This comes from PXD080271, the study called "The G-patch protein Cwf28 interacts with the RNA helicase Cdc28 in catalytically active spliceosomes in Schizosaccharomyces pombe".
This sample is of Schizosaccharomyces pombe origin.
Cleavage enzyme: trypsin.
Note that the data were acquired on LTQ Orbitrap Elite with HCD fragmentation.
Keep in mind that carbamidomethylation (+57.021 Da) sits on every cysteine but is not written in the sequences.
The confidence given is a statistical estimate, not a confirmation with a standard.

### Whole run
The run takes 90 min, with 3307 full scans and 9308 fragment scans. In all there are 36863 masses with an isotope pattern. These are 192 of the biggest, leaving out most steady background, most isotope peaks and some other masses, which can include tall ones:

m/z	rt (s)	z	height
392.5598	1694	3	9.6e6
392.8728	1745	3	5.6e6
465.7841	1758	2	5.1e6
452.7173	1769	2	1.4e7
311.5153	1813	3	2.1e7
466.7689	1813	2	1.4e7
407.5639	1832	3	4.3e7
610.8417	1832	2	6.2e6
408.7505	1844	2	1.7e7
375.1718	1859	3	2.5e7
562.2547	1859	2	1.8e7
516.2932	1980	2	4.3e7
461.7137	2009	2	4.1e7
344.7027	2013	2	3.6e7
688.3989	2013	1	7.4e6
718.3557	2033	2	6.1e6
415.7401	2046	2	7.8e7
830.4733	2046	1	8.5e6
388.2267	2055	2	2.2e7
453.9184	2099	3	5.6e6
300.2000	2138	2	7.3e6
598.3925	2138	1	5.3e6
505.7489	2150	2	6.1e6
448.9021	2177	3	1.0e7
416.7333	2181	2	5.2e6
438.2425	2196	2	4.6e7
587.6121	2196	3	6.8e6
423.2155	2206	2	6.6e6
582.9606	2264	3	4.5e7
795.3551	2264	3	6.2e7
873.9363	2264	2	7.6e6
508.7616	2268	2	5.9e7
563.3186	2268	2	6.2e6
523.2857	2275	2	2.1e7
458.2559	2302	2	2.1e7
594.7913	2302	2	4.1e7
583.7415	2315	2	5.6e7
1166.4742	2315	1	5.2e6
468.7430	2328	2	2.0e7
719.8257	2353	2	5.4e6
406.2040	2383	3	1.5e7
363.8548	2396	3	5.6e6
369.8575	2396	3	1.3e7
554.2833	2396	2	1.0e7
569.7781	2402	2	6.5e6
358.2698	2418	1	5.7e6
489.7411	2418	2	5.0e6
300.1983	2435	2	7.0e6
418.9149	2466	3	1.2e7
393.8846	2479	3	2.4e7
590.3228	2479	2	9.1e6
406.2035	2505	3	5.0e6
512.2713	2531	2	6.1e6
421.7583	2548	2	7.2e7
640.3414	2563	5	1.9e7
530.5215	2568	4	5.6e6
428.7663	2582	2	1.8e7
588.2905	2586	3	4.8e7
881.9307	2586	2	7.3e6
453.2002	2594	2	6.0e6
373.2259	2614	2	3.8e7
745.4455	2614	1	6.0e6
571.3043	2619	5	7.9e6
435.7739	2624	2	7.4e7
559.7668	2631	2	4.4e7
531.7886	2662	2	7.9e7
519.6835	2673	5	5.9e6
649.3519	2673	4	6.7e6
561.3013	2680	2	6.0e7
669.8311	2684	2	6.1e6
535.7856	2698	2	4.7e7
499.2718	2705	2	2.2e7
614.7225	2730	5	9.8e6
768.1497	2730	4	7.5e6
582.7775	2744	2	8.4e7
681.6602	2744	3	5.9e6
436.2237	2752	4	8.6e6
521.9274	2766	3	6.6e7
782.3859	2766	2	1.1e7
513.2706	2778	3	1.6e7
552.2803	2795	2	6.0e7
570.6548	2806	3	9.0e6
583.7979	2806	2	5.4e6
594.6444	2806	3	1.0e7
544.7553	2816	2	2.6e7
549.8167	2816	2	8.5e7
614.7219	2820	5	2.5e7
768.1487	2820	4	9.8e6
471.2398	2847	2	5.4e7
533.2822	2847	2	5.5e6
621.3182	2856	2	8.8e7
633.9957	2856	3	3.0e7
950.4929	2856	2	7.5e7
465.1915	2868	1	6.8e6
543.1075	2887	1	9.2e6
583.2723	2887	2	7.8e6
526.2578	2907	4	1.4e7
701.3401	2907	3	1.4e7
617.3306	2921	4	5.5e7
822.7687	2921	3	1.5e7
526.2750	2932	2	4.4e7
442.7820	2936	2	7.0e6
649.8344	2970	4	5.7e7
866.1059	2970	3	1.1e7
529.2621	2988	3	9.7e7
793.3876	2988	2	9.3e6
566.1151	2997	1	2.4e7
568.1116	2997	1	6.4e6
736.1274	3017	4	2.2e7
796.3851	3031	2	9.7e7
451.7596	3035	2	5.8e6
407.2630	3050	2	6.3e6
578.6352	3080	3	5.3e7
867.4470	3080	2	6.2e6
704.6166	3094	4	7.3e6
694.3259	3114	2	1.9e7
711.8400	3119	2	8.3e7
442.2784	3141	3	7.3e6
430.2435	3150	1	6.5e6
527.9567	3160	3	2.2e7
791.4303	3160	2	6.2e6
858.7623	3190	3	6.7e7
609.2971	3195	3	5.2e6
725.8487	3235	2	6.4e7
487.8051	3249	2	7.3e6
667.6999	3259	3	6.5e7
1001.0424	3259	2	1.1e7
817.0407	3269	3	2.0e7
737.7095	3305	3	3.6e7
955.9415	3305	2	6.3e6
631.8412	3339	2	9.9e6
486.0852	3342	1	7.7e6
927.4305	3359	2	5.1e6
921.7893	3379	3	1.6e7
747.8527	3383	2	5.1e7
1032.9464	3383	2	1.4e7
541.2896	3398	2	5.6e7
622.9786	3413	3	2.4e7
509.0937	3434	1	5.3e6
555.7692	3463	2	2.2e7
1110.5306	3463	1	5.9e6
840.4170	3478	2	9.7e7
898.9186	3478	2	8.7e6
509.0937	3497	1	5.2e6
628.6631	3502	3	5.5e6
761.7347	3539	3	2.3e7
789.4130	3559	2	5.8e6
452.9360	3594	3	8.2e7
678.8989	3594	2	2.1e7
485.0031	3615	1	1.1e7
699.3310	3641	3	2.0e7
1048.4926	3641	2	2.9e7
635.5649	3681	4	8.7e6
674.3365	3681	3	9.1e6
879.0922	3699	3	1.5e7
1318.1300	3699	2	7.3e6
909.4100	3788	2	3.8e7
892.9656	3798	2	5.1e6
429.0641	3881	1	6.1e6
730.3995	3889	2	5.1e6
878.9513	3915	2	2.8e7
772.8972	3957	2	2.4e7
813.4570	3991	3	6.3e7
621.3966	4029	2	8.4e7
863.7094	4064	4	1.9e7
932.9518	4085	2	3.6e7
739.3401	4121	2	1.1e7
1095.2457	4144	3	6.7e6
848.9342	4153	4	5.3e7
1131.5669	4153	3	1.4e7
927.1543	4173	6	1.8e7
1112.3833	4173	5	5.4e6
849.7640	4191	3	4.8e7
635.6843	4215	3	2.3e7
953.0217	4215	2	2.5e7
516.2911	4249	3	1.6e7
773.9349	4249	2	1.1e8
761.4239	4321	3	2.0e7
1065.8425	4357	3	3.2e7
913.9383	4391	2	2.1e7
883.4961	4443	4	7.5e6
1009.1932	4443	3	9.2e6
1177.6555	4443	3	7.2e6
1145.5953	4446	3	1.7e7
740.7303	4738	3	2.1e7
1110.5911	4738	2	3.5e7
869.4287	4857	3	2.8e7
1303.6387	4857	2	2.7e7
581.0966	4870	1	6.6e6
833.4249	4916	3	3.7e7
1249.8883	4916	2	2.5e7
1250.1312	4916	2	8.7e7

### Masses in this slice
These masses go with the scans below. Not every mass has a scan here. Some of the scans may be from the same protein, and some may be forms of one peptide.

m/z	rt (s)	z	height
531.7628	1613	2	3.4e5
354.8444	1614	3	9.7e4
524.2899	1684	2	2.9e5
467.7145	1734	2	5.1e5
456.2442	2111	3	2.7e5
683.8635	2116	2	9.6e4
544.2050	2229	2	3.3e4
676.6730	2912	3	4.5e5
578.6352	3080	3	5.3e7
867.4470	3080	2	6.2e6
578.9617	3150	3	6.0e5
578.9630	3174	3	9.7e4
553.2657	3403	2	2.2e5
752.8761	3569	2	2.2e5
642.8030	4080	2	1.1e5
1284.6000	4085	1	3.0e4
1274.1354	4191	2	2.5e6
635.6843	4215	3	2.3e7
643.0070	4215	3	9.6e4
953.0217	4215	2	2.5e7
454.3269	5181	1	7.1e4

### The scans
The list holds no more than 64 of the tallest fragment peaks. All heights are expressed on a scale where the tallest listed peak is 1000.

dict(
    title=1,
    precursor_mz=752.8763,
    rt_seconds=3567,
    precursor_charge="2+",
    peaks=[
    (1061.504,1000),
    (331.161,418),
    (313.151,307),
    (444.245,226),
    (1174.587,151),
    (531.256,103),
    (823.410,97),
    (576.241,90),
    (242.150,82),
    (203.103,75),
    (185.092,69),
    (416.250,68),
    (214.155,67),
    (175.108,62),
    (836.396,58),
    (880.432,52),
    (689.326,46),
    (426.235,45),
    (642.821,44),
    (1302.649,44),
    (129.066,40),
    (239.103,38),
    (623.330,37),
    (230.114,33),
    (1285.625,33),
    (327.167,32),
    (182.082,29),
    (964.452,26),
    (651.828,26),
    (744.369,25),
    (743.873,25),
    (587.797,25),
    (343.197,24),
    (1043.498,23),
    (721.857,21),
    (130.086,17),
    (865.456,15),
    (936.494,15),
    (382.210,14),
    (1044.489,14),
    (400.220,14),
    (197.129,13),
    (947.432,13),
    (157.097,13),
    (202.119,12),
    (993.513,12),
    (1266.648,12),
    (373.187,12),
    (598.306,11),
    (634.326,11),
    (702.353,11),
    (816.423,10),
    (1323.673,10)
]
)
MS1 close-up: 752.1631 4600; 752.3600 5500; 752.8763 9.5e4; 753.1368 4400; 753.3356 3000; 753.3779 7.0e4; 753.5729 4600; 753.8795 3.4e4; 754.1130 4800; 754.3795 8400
Putative peptide: TTQLPQFLHEAGY
Certainty: confident
Ion assignments: y9 = 1061.504, b3 = 331.161, b3-H2O = 313.151, b4 = 444.245, y10 = 1174.587, y9^2+ = 531.256, y5 = 576.241, internal-QL = 242.150, b2 = 203.103, b2-H2O = 185.092, a4 = 416.250, internal-QL-CO = 214.155, a2 = 175.108, y7 = 836.396, y6 = 689.326, b4-H2O = 426.235, y11-H2O^2+ = 642.821, y11 = 1302.649, internal-AG = 129.066, y2 = 239.103, internal-PQFLH = 623.330, internal-TQ = 230.114, y11-NH3 = 1285.625, y1 = 182.082, y8 = 964.452, y11^2+ = 651.828, prec-NH3^2+ = 744.369, prec-H2O^2+ = 743.873, y10^2+ = 587.797, internal-TQL = 343.197, y9-H2O = 1043.498, y9-NH3 = 1044.489, y8-NH3 = 947.432, internal-TQ-CO = 202.119, b11 = 1266.648, internal-PQF = 373.187, b10^2+ = 598.306, y12^2+ = 702.353, b7 = 816.423, b12 = 1323.673

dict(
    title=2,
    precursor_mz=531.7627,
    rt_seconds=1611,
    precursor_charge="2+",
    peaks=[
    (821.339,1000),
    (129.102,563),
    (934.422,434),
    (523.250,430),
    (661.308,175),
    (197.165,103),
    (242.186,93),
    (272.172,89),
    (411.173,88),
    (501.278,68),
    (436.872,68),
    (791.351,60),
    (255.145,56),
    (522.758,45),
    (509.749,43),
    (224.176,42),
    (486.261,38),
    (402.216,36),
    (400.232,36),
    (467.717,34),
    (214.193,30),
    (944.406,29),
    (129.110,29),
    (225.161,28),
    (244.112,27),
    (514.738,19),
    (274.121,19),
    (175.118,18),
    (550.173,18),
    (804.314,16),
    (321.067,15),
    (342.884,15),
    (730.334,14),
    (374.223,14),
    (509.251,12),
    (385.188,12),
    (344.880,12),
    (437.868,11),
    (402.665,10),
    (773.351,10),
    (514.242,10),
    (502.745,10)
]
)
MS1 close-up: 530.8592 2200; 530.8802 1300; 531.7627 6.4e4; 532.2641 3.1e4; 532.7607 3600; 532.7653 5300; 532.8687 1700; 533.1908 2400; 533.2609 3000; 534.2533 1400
Putative peptide: KICCTQPR
Certainty: confident
Ion assignments: y6 = 821.339, y7 = 934.422, prec-NH3^2+ = 523.250, y5 = 661.308, b2 = 242.186, y2 = 272.172, y6^2+ = 411.173, y4 = 501.278, b6 = 791.351, y2-NH3 = 255.145, prec-H2O^2+ = 522.758, b2-H2O = 224.176, b3 = 402.216, y3 = 400.232, y7^2+ = 467.717, a2 = 214.193, b2-NH3 = 225.161, internal-IC = 274.121, y1 = 175.118, internal-CCTQ = 550.173, y6-NH3 = 804.314, internal-CC = 321.067, a3 = 374.223, b3-NH3 = 385.188

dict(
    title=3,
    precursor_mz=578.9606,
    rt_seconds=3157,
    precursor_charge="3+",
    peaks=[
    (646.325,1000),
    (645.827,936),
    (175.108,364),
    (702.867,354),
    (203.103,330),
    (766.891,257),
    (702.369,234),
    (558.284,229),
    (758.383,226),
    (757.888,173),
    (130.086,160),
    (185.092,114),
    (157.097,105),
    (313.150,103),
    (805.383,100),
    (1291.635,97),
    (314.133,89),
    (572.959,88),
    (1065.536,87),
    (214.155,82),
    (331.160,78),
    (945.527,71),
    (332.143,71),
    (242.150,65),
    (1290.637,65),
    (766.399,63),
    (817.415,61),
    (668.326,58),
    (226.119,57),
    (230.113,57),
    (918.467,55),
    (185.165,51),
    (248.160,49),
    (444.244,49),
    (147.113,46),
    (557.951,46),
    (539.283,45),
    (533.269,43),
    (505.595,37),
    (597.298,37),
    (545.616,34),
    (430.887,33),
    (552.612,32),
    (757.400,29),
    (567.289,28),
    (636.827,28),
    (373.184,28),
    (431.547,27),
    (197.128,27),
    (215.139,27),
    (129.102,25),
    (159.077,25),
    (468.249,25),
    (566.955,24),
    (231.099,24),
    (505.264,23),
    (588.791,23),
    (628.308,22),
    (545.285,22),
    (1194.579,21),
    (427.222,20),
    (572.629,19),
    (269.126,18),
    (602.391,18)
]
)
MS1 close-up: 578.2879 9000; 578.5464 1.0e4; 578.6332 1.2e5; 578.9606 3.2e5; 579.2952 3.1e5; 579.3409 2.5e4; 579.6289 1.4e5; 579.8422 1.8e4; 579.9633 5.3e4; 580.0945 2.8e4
Compared with scan 1, this peptide measures about 230.12 Da heavier. Shared peaks include that scan's b2, b3 and b4. Moved by the same mass, divided by the ion's charge: that scan's y8 to 1194.579 (y10 here), y9 to 1291.635 (y11 here), y9^2+ to 646.325 (y11^2+ here), y10^2+ to 702.867 (y12^2+ here), y11^2+ to 766.891 (y13^2+ here).
Putative peptide: TTQLPQ[+0.9840]FLHEAGYTK
Certainty: fairly confident
Ion assignments: y11^2+ = 646.325, a2 = 175.108, y12^2+ = 702.867, b2 = 203.103, y13^2+ = 766.891, y13-NH3^2+ = 758.383, y13-H2O^2+ = 757.888, y1-NH3 = 130.086, b2-H2O = 185.092, b3-H2O = 313.150, y7 = 805.383, y11 = 1291.635, b3-NH3 = 314.133, prec-H2O^3+ = 572.959, y9 = 1065.536, internal-QL-CO = 214.155, b3 = 331.160, internal-QL = 242.150, b7 = 817.415, y6 = 668.326, internal-TQ = 230.113, y8 = 918.467, y2 = 248.160, b4 = 444.244, y1 = 147.113, y5 = 539.283, y9^2+ = 533.269, y1-H2O = 129.102, y4 = 468.249, y10-H2O^2+ = 588.791, y10 = 1194.579, b4-NH3 = 427.222

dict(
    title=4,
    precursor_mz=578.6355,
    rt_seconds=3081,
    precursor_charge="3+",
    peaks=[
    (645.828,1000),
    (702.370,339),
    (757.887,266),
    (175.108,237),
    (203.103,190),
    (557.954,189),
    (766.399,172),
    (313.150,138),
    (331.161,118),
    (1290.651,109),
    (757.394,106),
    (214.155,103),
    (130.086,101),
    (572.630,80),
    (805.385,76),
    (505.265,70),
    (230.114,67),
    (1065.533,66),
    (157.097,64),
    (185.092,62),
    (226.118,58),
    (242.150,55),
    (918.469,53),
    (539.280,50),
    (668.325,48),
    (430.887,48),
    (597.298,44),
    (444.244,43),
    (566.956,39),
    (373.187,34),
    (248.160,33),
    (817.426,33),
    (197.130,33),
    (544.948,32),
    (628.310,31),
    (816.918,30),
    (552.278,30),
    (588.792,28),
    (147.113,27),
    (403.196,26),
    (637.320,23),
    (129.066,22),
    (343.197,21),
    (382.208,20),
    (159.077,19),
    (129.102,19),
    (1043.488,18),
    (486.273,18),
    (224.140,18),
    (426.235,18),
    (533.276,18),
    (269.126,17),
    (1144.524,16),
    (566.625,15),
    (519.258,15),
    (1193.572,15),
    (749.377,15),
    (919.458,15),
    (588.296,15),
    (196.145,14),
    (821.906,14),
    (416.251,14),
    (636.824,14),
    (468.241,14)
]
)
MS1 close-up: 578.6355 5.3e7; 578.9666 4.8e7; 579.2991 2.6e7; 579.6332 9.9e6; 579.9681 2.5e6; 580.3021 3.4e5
Relative to scan 3, this peptide measures about 0.98 Da lighter. Recurring here: that scan's y2, y4, y5, y6, y7, y8, y9 and y9^2+. Shifted by that mass, divided by the ion's charge: scan 3's y11 to 1290.651, y11^2+ to 645.828, y12^2+ to 702.370, y13^2+ to 766.399.
Putative peptide: TTQLPQFLHEAGYTK
Certainty: confident
Ion assignments: y11^2+ = 645.828, y12^2+ = 702.370, y13-NH3^2+ = 757.887, a2 = 175.108, b2 = 203.103, y13^2+ = 766.399, b3-H2O = 313.150, b3 = 331.161, y11 = 1290.651, y13-H2O^2+ = 757.394, internal-QL-CO = 214.155, y1-NH3 = 130.086, prec-H2O^3+ = 572.630, y7 = 805.385, internal-TQ = 230.114, y9 = 1065.533, b2-H2O = 185.092, internal-PQ = 226.118, internal-QL = 242.150, y8 = 918.469, y5 = 539.280, y6 = 668.325, y10^2+ = 597.298, b4 = 444.244, internal-PQF = 373.187, y2 = 248.160, y14^2+ 13C = 817.426, y14^3+ = 544.948, y14^2+ = 816.918, y10-NH3^2+ = 588.792, y1 = 147.113, y7^2+ = 403.196, y11-NH3^2+ = 637.320, internal-AG = 129.066, internal-TQL = 343.197, y1-H2O = 129.102, internal-LPQF = 486.273, b4-H2O = 426.235, y9^2+ = 533.276, y10-H2O^2+ = 588.296, a4 = 416.251, y11-H2O^2+ = 636.824, y4 = 468.241

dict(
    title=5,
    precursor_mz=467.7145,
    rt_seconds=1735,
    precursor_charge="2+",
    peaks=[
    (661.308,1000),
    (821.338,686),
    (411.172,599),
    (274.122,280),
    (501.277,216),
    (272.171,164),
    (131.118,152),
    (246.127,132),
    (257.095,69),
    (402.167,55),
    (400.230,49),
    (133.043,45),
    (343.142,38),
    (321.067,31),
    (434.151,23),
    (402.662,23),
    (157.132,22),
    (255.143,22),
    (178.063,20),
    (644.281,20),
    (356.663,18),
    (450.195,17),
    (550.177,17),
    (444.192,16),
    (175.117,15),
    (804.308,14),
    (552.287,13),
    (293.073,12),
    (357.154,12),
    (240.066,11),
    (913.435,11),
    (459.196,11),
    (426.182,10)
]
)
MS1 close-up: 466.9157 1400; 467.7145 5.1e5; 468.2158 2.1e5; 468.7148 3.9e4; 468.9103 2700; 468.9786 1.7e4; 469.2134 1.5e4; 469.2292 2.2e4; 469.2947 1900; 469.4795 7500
Against scan 2, the neutral mass is about 128.10 Da lighter. Recurring here: scan 2's y1, y2, y3, y4, y5, y6 and y6^2+. Moved by the same mass: that scan's b3 to 274.122 (b2 here).
Putative peptide: ICCTQPR
Certainty: confident
Ion assignments: y5 = 661.308, y6 = 821.338, y6^2+ = 411.172, b2 = 274.122, y4 = 501.277, y2 = 272.171, a2 = 246.127, y6-H2O^2+ = 402.167, y3 = 400.230, imm C(cam) = 133.043, internal-CC = 321.067, b3 = 434.151, y6-NH3^2+ = 402.662, y2-NH3 = 255.143, y5-NH3 = 644.281, internal-CCTQ = 550.177, y1 = 175.117, y6-NH3 = 804.308, internal-CC-CO = 293.073, prec-NH3^2+ = 459.196

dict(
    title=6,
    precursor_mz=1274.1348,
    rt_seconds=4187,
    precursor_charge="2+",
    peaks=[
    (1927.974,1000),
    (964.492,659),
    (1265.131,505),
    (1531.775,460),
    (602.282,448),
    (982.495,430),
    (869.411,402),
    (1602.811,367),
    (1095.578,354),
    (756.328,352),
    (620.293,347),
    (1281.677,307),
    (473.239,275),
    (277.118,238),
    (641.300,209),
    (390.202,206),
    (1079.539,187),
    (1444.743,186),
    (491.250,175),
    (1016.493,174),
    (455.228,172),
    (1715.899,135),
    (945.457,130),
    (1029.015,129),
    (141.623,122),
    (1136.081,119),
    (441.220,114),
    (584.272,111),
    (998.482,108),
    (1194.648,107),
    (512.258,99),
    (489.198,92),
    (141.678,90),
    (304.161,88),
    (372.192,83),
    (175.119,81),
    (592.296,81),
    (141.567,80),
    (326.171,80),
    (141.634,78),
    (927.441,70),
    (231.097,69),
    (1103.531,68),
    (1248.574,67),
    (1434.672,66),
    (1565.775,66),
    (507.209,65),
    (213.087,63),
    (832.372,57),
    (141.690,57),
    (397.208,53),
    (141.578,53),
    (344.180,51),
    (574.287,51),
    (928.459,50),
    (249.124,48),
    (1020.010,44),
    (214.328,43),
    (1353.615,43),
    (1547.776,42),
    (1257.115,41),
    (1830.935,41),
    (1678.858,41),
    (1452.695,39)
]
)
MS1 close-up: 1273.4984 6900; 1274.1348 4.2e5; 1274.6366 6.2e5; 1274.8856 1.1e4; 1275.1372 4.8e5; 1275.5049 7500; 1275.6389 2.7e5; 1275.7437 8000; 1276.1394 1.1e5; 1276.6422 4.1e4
Putative peptide: EFLTEPDLASYSVIIIDEAHER
Certainty: confident
Ion assignments: y17 = 1927.974, y17^2+ = 964.492, prec-H2O^2+ = 1265.131, y13 = 1531.775, b5-H2O = 602.282, y8 = 982.495, y7 = 869.411, y14 = 1602.811, y9 = 1095.578, y6 = 756.328, b5 = 620.293, y11 = 1281.677, b4-H2O = 473.239, b2 = 277.118, y5 = 641.300, b3 = 390.202, y19^2+ = 1079.539, y12 = 1444.743, b4 = 491.250, b9 = 1016.493, y15 = 1715.899, b8 = 945.457, y18^2+ = 1029.015, y20^2+ = 1136.081, y3 = 441.220, b9-H2O = 998.482, y10 = 1194.648, y4 = 512.258, y2 = 304.161, b3-H2O = 372.192, y1 = 175.119, a5 = 592.296, internal-PDL = 326.171, b8-H2O = 927.441, internal-TE = 231.097, b10 = 1103.531, b11-H2O = 1248.574, b13-H2O = 1434.672, b14 = 1565.775, internal-PD = 213.087, b7 = 832.372, internal-PDLA = 397.208, internal-LTE = 344.180, a2 = 249.124, y18-H2O^2+ = 1020.010, b12 = 1353.615, b14-H2O = 1547.776, y16 = 1830.935, b15 = 1678.858, b13 = 1452.695

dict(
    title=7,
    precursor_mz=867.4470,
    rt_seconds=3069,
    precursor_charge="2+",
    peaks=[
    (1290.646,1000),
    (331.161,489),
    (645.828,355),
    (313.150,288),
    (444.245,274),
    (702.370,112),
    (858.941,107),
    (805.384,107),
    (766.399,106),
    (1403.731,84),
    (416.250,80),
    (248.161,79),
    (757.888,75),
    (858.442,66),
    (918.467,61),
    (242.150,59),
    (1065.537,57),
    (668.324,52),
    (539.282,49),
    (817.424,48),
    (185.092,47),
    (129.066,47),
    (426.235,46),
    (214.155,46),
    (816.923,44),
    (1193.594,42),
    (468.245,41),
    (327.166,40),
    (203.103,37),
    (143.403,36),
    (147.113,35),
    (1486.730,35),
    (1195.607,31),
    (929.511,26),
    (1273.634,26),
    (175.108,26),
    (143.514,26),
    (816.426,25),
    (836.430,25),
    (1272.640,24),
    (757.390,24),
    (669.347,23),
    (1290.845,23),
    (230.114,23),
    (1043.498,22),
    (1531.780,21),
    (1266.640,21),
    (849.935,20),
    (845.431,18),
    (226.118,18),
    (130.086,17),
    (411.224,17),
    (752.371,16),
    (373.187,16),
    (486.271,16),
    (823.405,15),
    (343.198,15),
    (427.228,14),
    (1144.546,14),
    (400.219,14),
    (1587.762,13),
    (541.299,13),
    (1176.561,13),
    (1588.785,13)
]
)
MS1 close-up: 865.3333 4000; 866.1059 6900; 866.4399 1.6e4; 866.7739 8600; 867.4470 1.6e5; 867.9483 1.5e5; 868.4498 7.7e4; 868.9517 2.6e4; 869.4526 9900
Same neutral mass as scan 4, in a different charge state and at about the same time. Recurring here: that scan's y7, y8, y9, y11, y11^2+, y12^2+, y13^2+ and y14^2+.
Putative peptide: TTQLPQFLHEAGYTK
Certainty: confident
Ion assignments: y11 = 1290.646, b3 = 331.161, y11^2+ = 645.828, b3-H2O = 313.150, b4 = 444.245, y12^2+ = 702.370, prec-NH3^2+ = 858.941, y7 = 805.384, y13^2+ = 766.399, y12 = 1403.731, a4 = 416.250, y2 = 248.161, y13-NH3^2+ = 757.888, prec-H2O^2+ = 858.442, y8 = 918.467, internal-QL = 242.150, y9 = 1065.537, y6 = 668.324, y5 = 539.282, y14^2+ 13C = 817.424, b2-H2O = 185.092, internal-AG = 129.066, b4-H2O = 426.235, internal-QL-CO = 214.155, y14^2+ = 816.923, y10 = 1193.594, y4 = 468.245, b2 = 203.103, y1 = 147.113, b13 = 1486.730, b10 = 1195.607, b8 = 929.511, y11-H2O 13C = 1273.634, a2 = 175.108, b7 = 816.426, y11-H2O = 1272.640, y13-H2O^2+ = 757.390, internal-TQ = 230.114, y13 = 1531.780, b11 = 1266.640, internal-PQ = 226.118, y1-NH3 = 130.086, y3 = 411.224, internal-PQFLHE = 752.371, internal-PQF = 373.187, internal-LPQF = 486.271, internal-TQL = 343.198, b5 = 541.299, y10-NH3 = 1176.561

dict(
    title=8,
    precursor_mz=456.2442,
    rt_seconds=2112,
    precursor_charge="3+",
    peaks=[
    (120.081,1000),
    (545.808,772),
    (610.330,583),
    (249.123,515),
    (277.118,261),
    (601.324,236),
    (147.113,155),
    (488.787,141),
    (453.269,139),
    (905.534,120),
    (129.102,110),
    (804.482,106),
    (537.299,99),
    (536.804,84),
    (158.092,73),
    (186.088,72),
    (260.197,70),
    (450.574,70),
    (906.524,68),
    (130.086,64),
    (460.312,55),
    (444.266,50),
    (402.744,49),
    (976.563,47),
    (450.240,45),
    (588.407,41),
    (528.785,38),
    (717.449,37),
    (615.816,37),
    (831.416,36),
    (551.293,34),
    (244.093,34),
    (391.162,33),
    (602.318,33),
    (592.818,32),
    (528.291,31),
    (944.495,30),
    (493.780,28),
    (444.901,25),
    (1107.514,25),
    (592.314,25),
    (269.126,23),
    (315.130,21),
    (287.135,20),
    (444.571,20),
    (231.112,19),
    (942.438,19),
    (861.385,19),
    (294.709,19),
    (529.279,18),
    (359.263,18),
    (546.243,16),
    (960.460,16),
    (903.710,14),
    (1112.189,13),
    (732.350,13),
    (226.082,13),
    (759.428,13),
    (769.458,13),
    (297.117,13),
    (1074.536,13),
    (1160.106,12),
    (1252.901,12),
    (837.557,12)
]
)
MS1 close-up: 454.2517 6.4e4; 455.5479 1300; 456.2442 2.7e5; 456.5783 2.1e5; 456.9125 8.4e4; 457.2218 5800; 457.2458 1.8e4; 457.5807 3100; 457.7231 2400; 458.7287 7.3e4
Putative peptide: FENATSEKTVIK
Certainty: confident
Ion assignments: imm F = 120.081, y10^2+ = 545.808, y11^2+ = 610.330, a2 = 249.123, b2 = 277.118, y11-H2O^2+ = 601.324, y1 = 147.113, y9^2+ = 488.787, y8^2+ = 453.269, y8 = 905.534, y1-H2O = 129.102, y7 = 804.482, y10-NH3^2+ = 537.299, y10-H2O^2+ = 536.804, internal-NA-CO = 158.092, internal-NA = 186.088, y2 = 260.197, prec-NH3^3+ = 450.574, y1-NH3 = 130.086, y4 = 460.312, y8-H2O^2+ = 444.266, y7^2+ = 402.744, y9 = 976.563, prec-H2O^3+ = 450.240, y5 = 588.407, y6 = 717.449, internal-EN = 244.093, b3 = 391.162, internal-NAT-H2O = 269.126, internal-ENA = 315.130, internal-NAT = 287.135, y5^2+ = 294.709, y3 = 359.263, internal-EN-H2O = 226.082, internal-ENA-H2O = 297.117

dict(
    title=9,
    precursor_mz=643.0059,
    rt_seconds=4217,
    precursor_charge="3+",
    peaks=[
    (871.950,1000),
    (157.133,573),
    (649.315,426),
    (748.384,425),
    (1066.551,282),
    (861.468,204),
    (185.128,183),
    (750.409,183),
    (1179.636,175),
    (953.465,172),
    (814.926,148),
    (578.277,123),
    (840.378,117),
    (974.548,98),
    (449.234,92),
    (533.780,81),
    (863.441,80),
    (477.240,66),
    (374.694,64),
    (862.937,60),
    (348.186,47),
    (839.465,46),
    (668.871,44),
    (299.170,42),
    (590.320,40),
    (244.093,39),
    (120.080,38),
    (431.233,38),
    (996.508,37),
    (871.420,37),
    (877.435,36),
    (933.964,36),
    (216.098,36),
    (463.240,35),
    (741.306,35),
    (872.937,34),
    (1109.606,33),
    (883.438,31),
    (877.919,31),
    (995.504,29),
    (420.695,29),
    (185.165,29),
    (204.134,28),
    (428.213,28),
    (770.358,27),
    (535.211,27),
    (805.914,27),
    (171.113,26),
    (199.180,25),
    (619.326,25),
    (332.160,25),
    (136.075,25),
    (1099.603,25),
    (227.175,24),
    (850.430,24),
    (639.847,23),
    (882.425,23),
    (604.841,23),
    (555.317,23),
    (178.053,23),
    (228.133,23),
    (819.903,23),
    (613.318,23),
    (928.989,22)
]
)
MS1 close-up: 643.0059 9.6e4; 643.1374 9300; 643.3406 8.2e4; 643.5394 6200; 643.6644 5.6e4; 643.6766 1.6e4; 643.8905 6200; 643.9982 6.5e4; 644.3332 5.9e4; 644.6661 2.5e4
Putative peptide: none found

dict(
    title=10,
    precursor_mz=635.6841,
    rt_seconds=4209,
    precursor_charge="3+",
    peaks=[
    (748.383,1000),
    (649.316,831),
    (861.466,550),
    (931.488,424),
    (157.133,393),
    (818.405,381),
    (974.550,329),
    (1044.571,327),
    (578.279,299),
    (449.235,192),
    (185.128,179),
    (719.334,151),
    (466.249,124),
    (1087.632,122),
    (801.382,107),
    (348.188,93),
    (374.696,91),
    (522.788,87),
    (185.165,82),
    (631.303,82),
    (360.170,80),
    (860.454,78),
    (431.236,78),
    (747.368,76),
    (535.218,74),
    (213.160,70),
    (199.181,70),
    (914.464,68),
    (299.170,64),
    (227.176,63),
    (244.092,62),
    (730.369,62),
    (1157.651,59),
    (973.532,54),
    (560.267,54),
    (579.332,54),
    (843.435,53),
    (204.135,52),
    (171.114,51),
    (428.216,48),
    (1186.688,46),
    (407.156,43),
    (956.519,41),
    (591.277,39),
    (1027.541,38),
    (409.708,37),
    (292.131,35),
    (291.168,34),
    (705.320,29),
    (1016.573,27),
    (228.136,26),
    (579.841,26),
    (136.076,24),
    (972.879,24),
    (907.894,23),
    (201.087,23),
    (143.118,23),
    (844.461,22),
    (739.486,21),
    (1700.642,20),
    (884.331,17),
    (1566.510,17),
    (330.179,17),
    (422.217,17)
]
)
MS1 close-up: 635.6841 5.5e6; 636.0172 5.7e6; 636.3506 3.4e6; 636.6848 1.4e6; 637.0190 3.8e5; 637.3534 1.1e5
Putative peptide: AINEYQVLLIVAETGSGK
Certainty: confident
Ion assignments: y8 = 748.383, y7 = 649.316, y9 = 861.466, b8 = 931.488, a2 = 157.133, b7 = 818.405, y10 = 974.550, b9 = 1044.571, y6 = 578.279, y5 = 449.235, b2 = 185.128, b6 = 719.334, y11 = 1087.632, b7-NH3 = 801.382, y4 = 348.188, y8^2+ = 374.696, internal-VL-CO = 185.165, y7-H2O = 631.303, y9^2+ = 431.236, internal-NEYQ = 535.218, internal-VL = 213.160, internal-LL-CO = 199.181, b8-NH3 = 914.464, b3 = 299.170, internal-LL = 227.176, internal-NE = 244.092, y8-H2O = 730.369, b10 = 1157.651, y6-H2O = 560.267, y2 = 204.135, internal-VA = 171.114, b4 = 428.216, internal-NEY = 407.156, b5 = 591.277, b9-NH3 = 1027.541, internal-YQ = 292.131, y3 = 291.168, a9 = 1016.573, internal-IN = 228.136, imm Y = 136.076, internal-AE = 201.087, internal-VA-CO = 143.118, y4-H2O = 330.179

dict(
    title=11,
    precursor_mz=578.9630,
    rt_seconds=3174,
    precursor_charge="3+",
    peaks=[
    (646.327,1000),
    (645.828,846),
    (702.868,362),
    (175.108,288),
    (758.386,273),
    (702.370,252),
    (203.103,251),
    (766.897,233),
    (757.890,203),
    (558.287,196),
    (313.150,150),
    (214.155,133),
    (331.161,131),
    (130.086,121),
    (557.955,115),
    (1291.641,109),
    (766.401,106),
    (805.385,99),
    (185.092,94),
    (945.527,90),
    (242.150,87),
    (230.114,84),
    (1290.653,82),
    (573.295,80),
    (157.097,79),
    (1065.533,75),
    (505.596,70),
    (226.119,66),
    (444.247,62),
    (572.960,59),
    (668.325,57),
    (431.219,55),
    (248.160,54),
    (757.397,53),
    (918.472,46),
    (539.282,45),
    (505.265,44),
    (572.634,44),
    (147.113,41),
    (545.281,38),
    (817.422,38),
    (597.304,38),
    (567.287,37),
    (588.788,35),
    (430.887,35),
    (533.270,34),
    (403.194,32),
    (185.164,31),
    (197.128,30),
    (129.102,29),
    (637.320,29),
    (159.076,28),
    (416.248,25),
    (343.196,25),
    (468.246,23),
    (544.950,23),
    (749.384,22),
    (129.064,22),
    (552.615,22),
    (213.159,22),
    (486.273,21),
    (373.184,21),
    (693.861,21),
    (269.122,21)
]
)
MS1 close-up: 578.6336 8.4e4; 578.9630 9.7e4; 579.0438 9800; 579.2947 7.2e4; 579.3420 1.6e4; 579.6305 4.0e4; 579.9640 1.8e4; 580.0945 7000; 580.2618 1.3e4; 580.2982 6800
Putative peptide: TTQLPQFLHEAGYTK via the M+1 peak
Certainty: leaning
Could also be: TTQLPQ[+0.9840]FLHEAGYTK - doubtful
The 1 Da shift has two readings: isotope or deamidation.
Ion assignments under the best match: y11^2+ 13C = 646.327, y11^2+ = 645.828, y12^2+ 13C = 702.868, a2 = 175.108, y13-NH3^2+ 13C = 758.386, y12^2+ = 702.370, b2 = 203.103, y13^2+ 13C = 766.897, y13-NH3^2+ = 757.890, b3-H2O = 313.150, internal-QL-CO = 214.155, b3 = 331.161, y1-NH3 = 130.086, y13^2+ = 766.401, y7 = 805.385, b2-H2O = 185.092, internal-QL = 242.150, internal-TQ = 230.114, y11 = 1290.653, prec-NH3^3+ 13C = 573.295, y9 = 1065.533, internal-PQ = 226.119, b4 = 444.247, prec-NH3^3+ = 572.960, y6 = 668.325, y2 = 248.160, y13-H2O^2+ = 757.397, y8 = 918.472, y5 = 539.282, prec-H2O^3+ = 572.634, y1 = 147.113, y14^3+ 13C = 545.281, y10^2+ = 597.304, y10-NH3^2+ = 588.788, y9^2+ = 533.270, y7^2+ = 403.194, y1-H2O = 129.102, y11-NH3^2+ = 637.320, a4 = 416.248, internal-TQL = 343.196, y4 = 468.246, y14^3+ = 544.950, internal-AG = 129.064, internal-LPQF = 486.273, y12-NH3^2+ = 693.861

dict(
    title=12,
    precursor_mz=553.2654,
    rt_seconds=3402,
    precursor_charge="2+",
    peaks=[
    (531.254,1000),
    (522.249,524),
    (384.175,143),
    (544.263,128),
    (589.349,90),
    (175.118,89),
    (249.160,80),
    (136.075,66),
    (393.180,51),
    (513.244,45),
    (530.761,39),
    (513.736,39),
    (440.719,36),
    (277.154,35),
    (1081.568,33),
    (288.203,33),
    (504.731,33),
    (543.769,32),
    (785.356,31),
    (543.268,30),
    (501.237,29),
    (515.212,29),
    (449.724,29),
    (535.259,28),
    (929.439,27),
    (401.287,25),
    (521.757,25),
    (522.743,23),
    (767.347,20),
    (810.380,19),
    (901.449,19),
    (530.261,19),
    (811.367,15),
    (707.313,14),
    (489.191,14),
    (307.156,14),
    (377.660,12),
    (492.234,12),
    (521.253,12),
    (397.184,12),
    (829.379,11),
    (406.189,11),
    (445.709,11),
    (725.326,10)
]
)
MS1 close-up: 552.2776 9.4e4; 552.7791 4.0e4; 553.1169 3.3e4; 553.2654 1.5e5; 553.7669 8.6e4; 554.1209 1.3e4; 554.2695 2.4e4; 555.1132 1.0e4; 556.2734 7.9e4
Putative peptide: YLTDGMLLR with an aluminium ion in place of three protons (+23.958 Da); the site is not settled
Certainty: tentative
Ion assignments: prec-H2O^2+ = 544.263, y5 = 589.349, y1 = 175.118, a2 = 249.160, imm Y = 136.075, b2 = 277.154, y2 = 288.203, y3 = 401.287, y7-H2O = 811.367, y7 = 829.379, y7-H2O^2+ = 406.189

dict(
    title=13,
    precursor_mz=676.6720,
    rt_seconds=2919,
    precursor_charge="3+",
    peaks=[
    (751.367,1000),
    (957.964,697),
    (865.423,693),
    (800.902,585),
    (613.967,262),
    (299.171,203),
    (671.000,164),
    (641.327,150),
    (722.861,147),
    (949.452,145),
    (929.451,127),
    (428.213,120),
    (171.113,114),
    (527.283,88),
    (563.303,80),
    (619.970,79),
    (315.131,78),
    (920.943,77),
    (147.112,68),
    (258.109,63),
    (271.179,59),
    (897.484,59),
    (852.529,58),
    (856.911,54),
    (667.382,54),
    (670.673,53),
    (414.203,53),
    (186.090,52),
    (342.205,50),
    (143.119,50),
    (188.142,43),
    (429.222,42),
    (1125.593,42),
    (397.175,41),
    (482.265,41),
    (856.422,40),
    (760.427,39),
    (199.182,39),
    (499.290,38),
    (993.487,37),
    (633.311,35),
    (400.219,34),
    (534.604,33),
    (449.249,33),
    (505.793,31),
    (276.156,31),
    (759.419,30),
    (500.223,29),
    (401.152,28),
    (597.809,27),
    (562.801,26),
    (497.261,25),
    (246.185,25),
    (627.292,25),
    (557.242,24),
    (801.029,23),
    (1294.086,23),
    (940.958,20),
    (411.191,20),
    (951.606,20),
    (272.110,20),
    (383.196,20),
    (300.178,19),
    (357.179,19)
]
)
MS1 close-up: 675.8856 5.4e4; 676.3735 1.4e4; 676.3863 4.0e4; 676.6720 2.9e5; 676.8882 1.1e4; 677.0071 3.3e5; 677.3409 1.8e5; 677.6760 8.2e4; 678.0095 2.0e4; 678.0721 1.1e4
Putative peptide: LGQEVGYSIRFENATSEK
Certainty: confident
Ion assignments: y13^2+ = 751.367, y17^2+ = 957.964, y15^2+ = 865.423, y14^2+ = 800.902, b3 = 299.171, prec-NH3^3+ = 671.000, y11^2+ = 641.327, y12^2+ = 722.861, y17-NH3^2+ = 949.452, y16^2+ = 929.451, b4 = 428.213, b2 = 171.113, b5 = 527.283, y16^3+ = 619.970, internal-GQE = 315.131, y16-NH3^2+ = 920.943, y1 = 147.112, internal-QE = 258.109, a3 = 271.179, y15-NH3^2+ = 856.911, prec-H2O^3+ = 670.673, a2 = 143.119, y15-H2O^2+ = 856.422, a5 = 499.290, a4 = 400.219, y2 = 276.156, y10^2+ = 597.809, b4-NH3 = 411.191, internal-QEV = 357.179

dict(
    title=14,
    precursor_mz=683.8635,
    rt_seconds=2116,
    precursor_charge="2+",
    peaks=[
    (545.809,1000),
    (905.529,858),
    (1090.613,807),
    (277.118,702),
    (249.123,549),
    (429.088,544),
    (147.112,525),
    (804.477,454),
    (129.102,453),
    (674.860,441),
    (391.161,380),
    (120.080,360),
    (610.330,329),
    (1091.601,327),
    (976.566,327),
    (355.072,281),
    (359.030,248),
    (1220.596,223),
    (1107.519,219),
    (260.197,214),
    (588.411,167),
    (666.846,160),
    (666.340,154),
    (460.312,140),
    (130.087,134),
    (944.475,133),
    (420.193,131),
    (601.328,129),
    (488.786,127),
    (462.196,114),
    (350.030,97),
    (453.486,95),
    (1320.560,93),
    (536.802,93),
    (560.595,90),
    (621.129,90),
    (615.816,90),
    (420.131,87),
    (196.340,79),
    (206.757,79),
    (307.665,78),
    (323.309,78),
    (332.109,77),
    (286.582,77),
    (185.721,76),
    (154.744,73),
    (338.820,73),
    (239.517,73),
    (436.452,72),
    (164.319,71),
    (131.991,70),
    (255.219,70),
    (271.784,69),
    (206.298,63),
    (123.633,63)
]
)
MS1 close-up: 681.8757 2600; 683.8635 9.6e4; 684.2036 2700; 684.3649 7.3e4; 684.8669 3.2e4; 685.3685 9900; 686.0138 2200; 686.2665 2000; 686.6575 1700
The same neutral mass as scan 8, in a different charge state and at about the same time. Recurring here: scan 8's y4, y5, y7, y8, y9, y9^2+, y10^2+ and y11^2+.
Putative peptide: FENATSEKTVIK
Certainty: confident
Ion assignments: y10^2+ = 545.809, y8 = 905.529, y10 = 1090.613, b2 = 277.118, a2 = 249.123, y1 = 147.112, y7 = 804.477, y1-H2O = 129.102, prec-H2O^2+ = 674.860, b3 = 391.161, imm F = 120.080, y11^2+ = 610.330, y9 = 976.566, b10 = 1107.519, y2 = 260.197, y5 = 588.411, y4 = 460.312, y1-NH3 = 130.087, y11-H2O^2+ = 601.328, y9^2+ = 488.786, b4 = 462.196, y10-H2O^2+ = 536.802

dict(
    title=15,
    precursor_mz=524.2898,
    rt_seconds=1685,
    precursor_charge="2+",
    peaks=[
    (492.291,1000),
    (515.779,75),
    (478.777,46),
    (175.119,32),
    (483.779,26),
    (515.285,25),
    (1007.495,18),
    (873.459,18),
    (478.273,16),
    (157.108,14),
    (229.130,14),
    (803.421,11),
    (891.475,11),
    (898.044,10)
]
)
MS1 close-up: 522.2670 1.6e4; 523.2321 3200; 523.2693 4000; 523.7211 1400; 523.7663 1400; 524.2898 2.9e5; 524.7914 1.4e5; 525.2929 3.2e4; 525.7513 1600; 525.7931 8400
Putative peptide: RVAAM[+15.9949]SVAAR
Certainty: tentative
Ion assignments: prec-CH4SO^2+ = 492.291, prec-NH3^2+ = 515.779, y1 = 175.119, prec-H2O^2+ = 515.285, b9 = 873.459, y1-H2O = 157.108, y2-NH3 = 229.130, y9 = 891.475

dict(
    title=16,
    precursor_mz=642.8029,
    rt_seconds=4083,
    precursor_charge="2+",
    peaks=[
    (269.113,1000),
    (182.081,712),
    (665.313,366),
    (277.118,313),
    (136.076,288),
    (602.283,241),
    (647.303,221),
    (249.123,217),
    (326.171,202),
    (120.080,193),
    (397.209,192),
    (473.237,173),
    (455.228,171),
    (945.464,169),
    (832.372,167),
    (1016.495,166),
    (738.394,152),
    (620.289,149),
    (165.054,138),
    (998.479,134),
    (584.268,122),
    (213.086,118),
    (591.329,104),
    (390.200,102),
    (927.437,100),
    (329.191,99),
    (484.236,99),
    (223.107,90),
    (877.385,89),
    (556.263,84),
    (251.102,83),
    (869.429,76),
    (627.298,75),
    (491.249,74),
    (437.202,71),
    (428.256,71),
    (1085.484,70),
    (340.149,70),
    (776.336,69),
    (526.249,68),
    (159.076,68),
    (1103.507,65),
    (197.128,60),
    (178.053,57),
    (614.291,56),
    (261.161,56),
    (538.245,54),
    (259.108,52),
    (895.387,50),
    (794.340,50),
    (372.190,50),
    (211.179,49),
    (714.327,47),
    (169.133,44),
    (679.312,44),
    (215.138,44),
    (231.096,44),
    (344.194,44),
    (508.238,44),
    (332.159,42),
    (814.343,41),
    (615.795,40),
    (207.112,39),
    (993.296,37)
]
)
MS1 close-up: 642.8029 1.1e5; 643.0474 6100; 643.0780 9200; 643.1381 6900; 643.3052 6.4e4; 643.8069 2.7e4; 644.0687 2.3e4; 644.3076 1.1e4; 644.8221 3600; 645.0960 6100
Compared with scan 6, this peptide measures about 1262.66 Da lighter. Recurring here: that scan's b2, b3, b4, b5, b7, b8, b9 and b10. Shifted by that mass: that scan's y12 to 182.081 (y1 here), y13 to 269.113 (y2 here), y14 to 340.149 (y3 here), y17 to 665.313 (y6 here).
Putative peptide: EFLTEPDLASY
Certainty: confident
Ion assignments: y2 = 269.113, y1 = 182.081, y6 = 665.313, b2 = 277.118, imm Y = 136.076, b5-H2O = 602.283, y6-H2O = 647.303, a2 = 249.123, internal-PDL = 326.171, imm F = 120.080, internal-PDLA = 397.209, b4-H2O = 473.237, b8 = 945.464, b7 = 832.372, b9 = 1016.495, b5 = 620.289, b9-H2O = 998.479, internal-PD = 213.086, b3 = 390.200, b8-H2O = 927.437, internal-PDLAS = 484.236, y8-H2O = 877.385, y2-H2O = 251.102, b4 = 491.249, y3 = 340.149, y7-H2O = 776.336, internal-AS = 159.076, b10 = 1103.507, internal-LT-H2O = 197.128, internal-FL = 261.161, b2-H2O = 259.108, y8 = 895.387, b3-H2O = 372.190, internal-LT = 215.138, internal-TE = 231.096

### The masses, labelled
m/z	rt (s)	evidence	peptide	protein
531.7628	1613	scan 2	KICCTQPR	cdc28
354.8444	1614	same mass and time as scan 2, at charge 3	KICCTQPR	cdc28
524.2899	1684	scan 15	RVAAM[+15.9949]SVAAR (uncertain)	cdc28, if the peptide is right
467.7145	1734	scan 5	ICCTQPR	cdc28
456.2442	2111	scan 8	FENATSEKTVIK	cdc28
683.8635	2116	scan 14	FENATSEKTVIK	cdc28
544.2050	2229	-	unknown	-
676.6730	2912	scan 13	LGQEVGYSIRFENATSEK	cdc28
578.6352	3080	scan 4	TTQLPQFLHEAGYTK	cdc28
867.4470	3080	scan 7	TTQLPQFLHEAGYTK	cdc28
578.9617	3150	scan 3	TTQLPQ[+0.9840]FLHEAGYTK	cdc28
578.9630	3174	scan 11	TTQLPQFLHEAGYTK via the M+1 peak (uncertain)	cdc28
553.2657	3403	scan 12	YLTDGMLLR and an aluminium ion in place of three protons (+23.958 Da), position not fixed by the fragments (only a guess)	cdc28 (or a close relative), if the peptide is right
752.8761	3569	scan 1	TTQLPQFLHEAGY	cdc28
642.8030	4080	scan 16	EFLTEPDLASY	cdc28
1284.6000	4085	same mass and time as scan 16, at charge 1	EFLTEPDLASY	cdc28
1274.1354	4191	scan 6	EFLTEPDLASYSVIIIDEAHER	cdc28
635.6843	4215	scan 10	AINEYQVLLIVAETGSGK	cdc28
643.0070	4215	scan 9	unknown	-
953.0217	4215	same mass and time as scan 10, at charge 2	AINEYQVLLIVAETGSGK	cdc28
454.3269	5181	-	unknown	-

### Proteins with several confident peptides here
- Scans 1, 2, 3, 4, 5, 6, 7, 8, 10, 11, 13, 14 and 16: 9 peptides of Pre-mRNA-splicing factor ATP-dependent RNA helicase-like protein cdc28 (cdc28, Q10752). These scans cover residues 430-462, 466-473, 492-513 and 523-544 of its 1055 residues. Scans 12 and 15 may belong here too.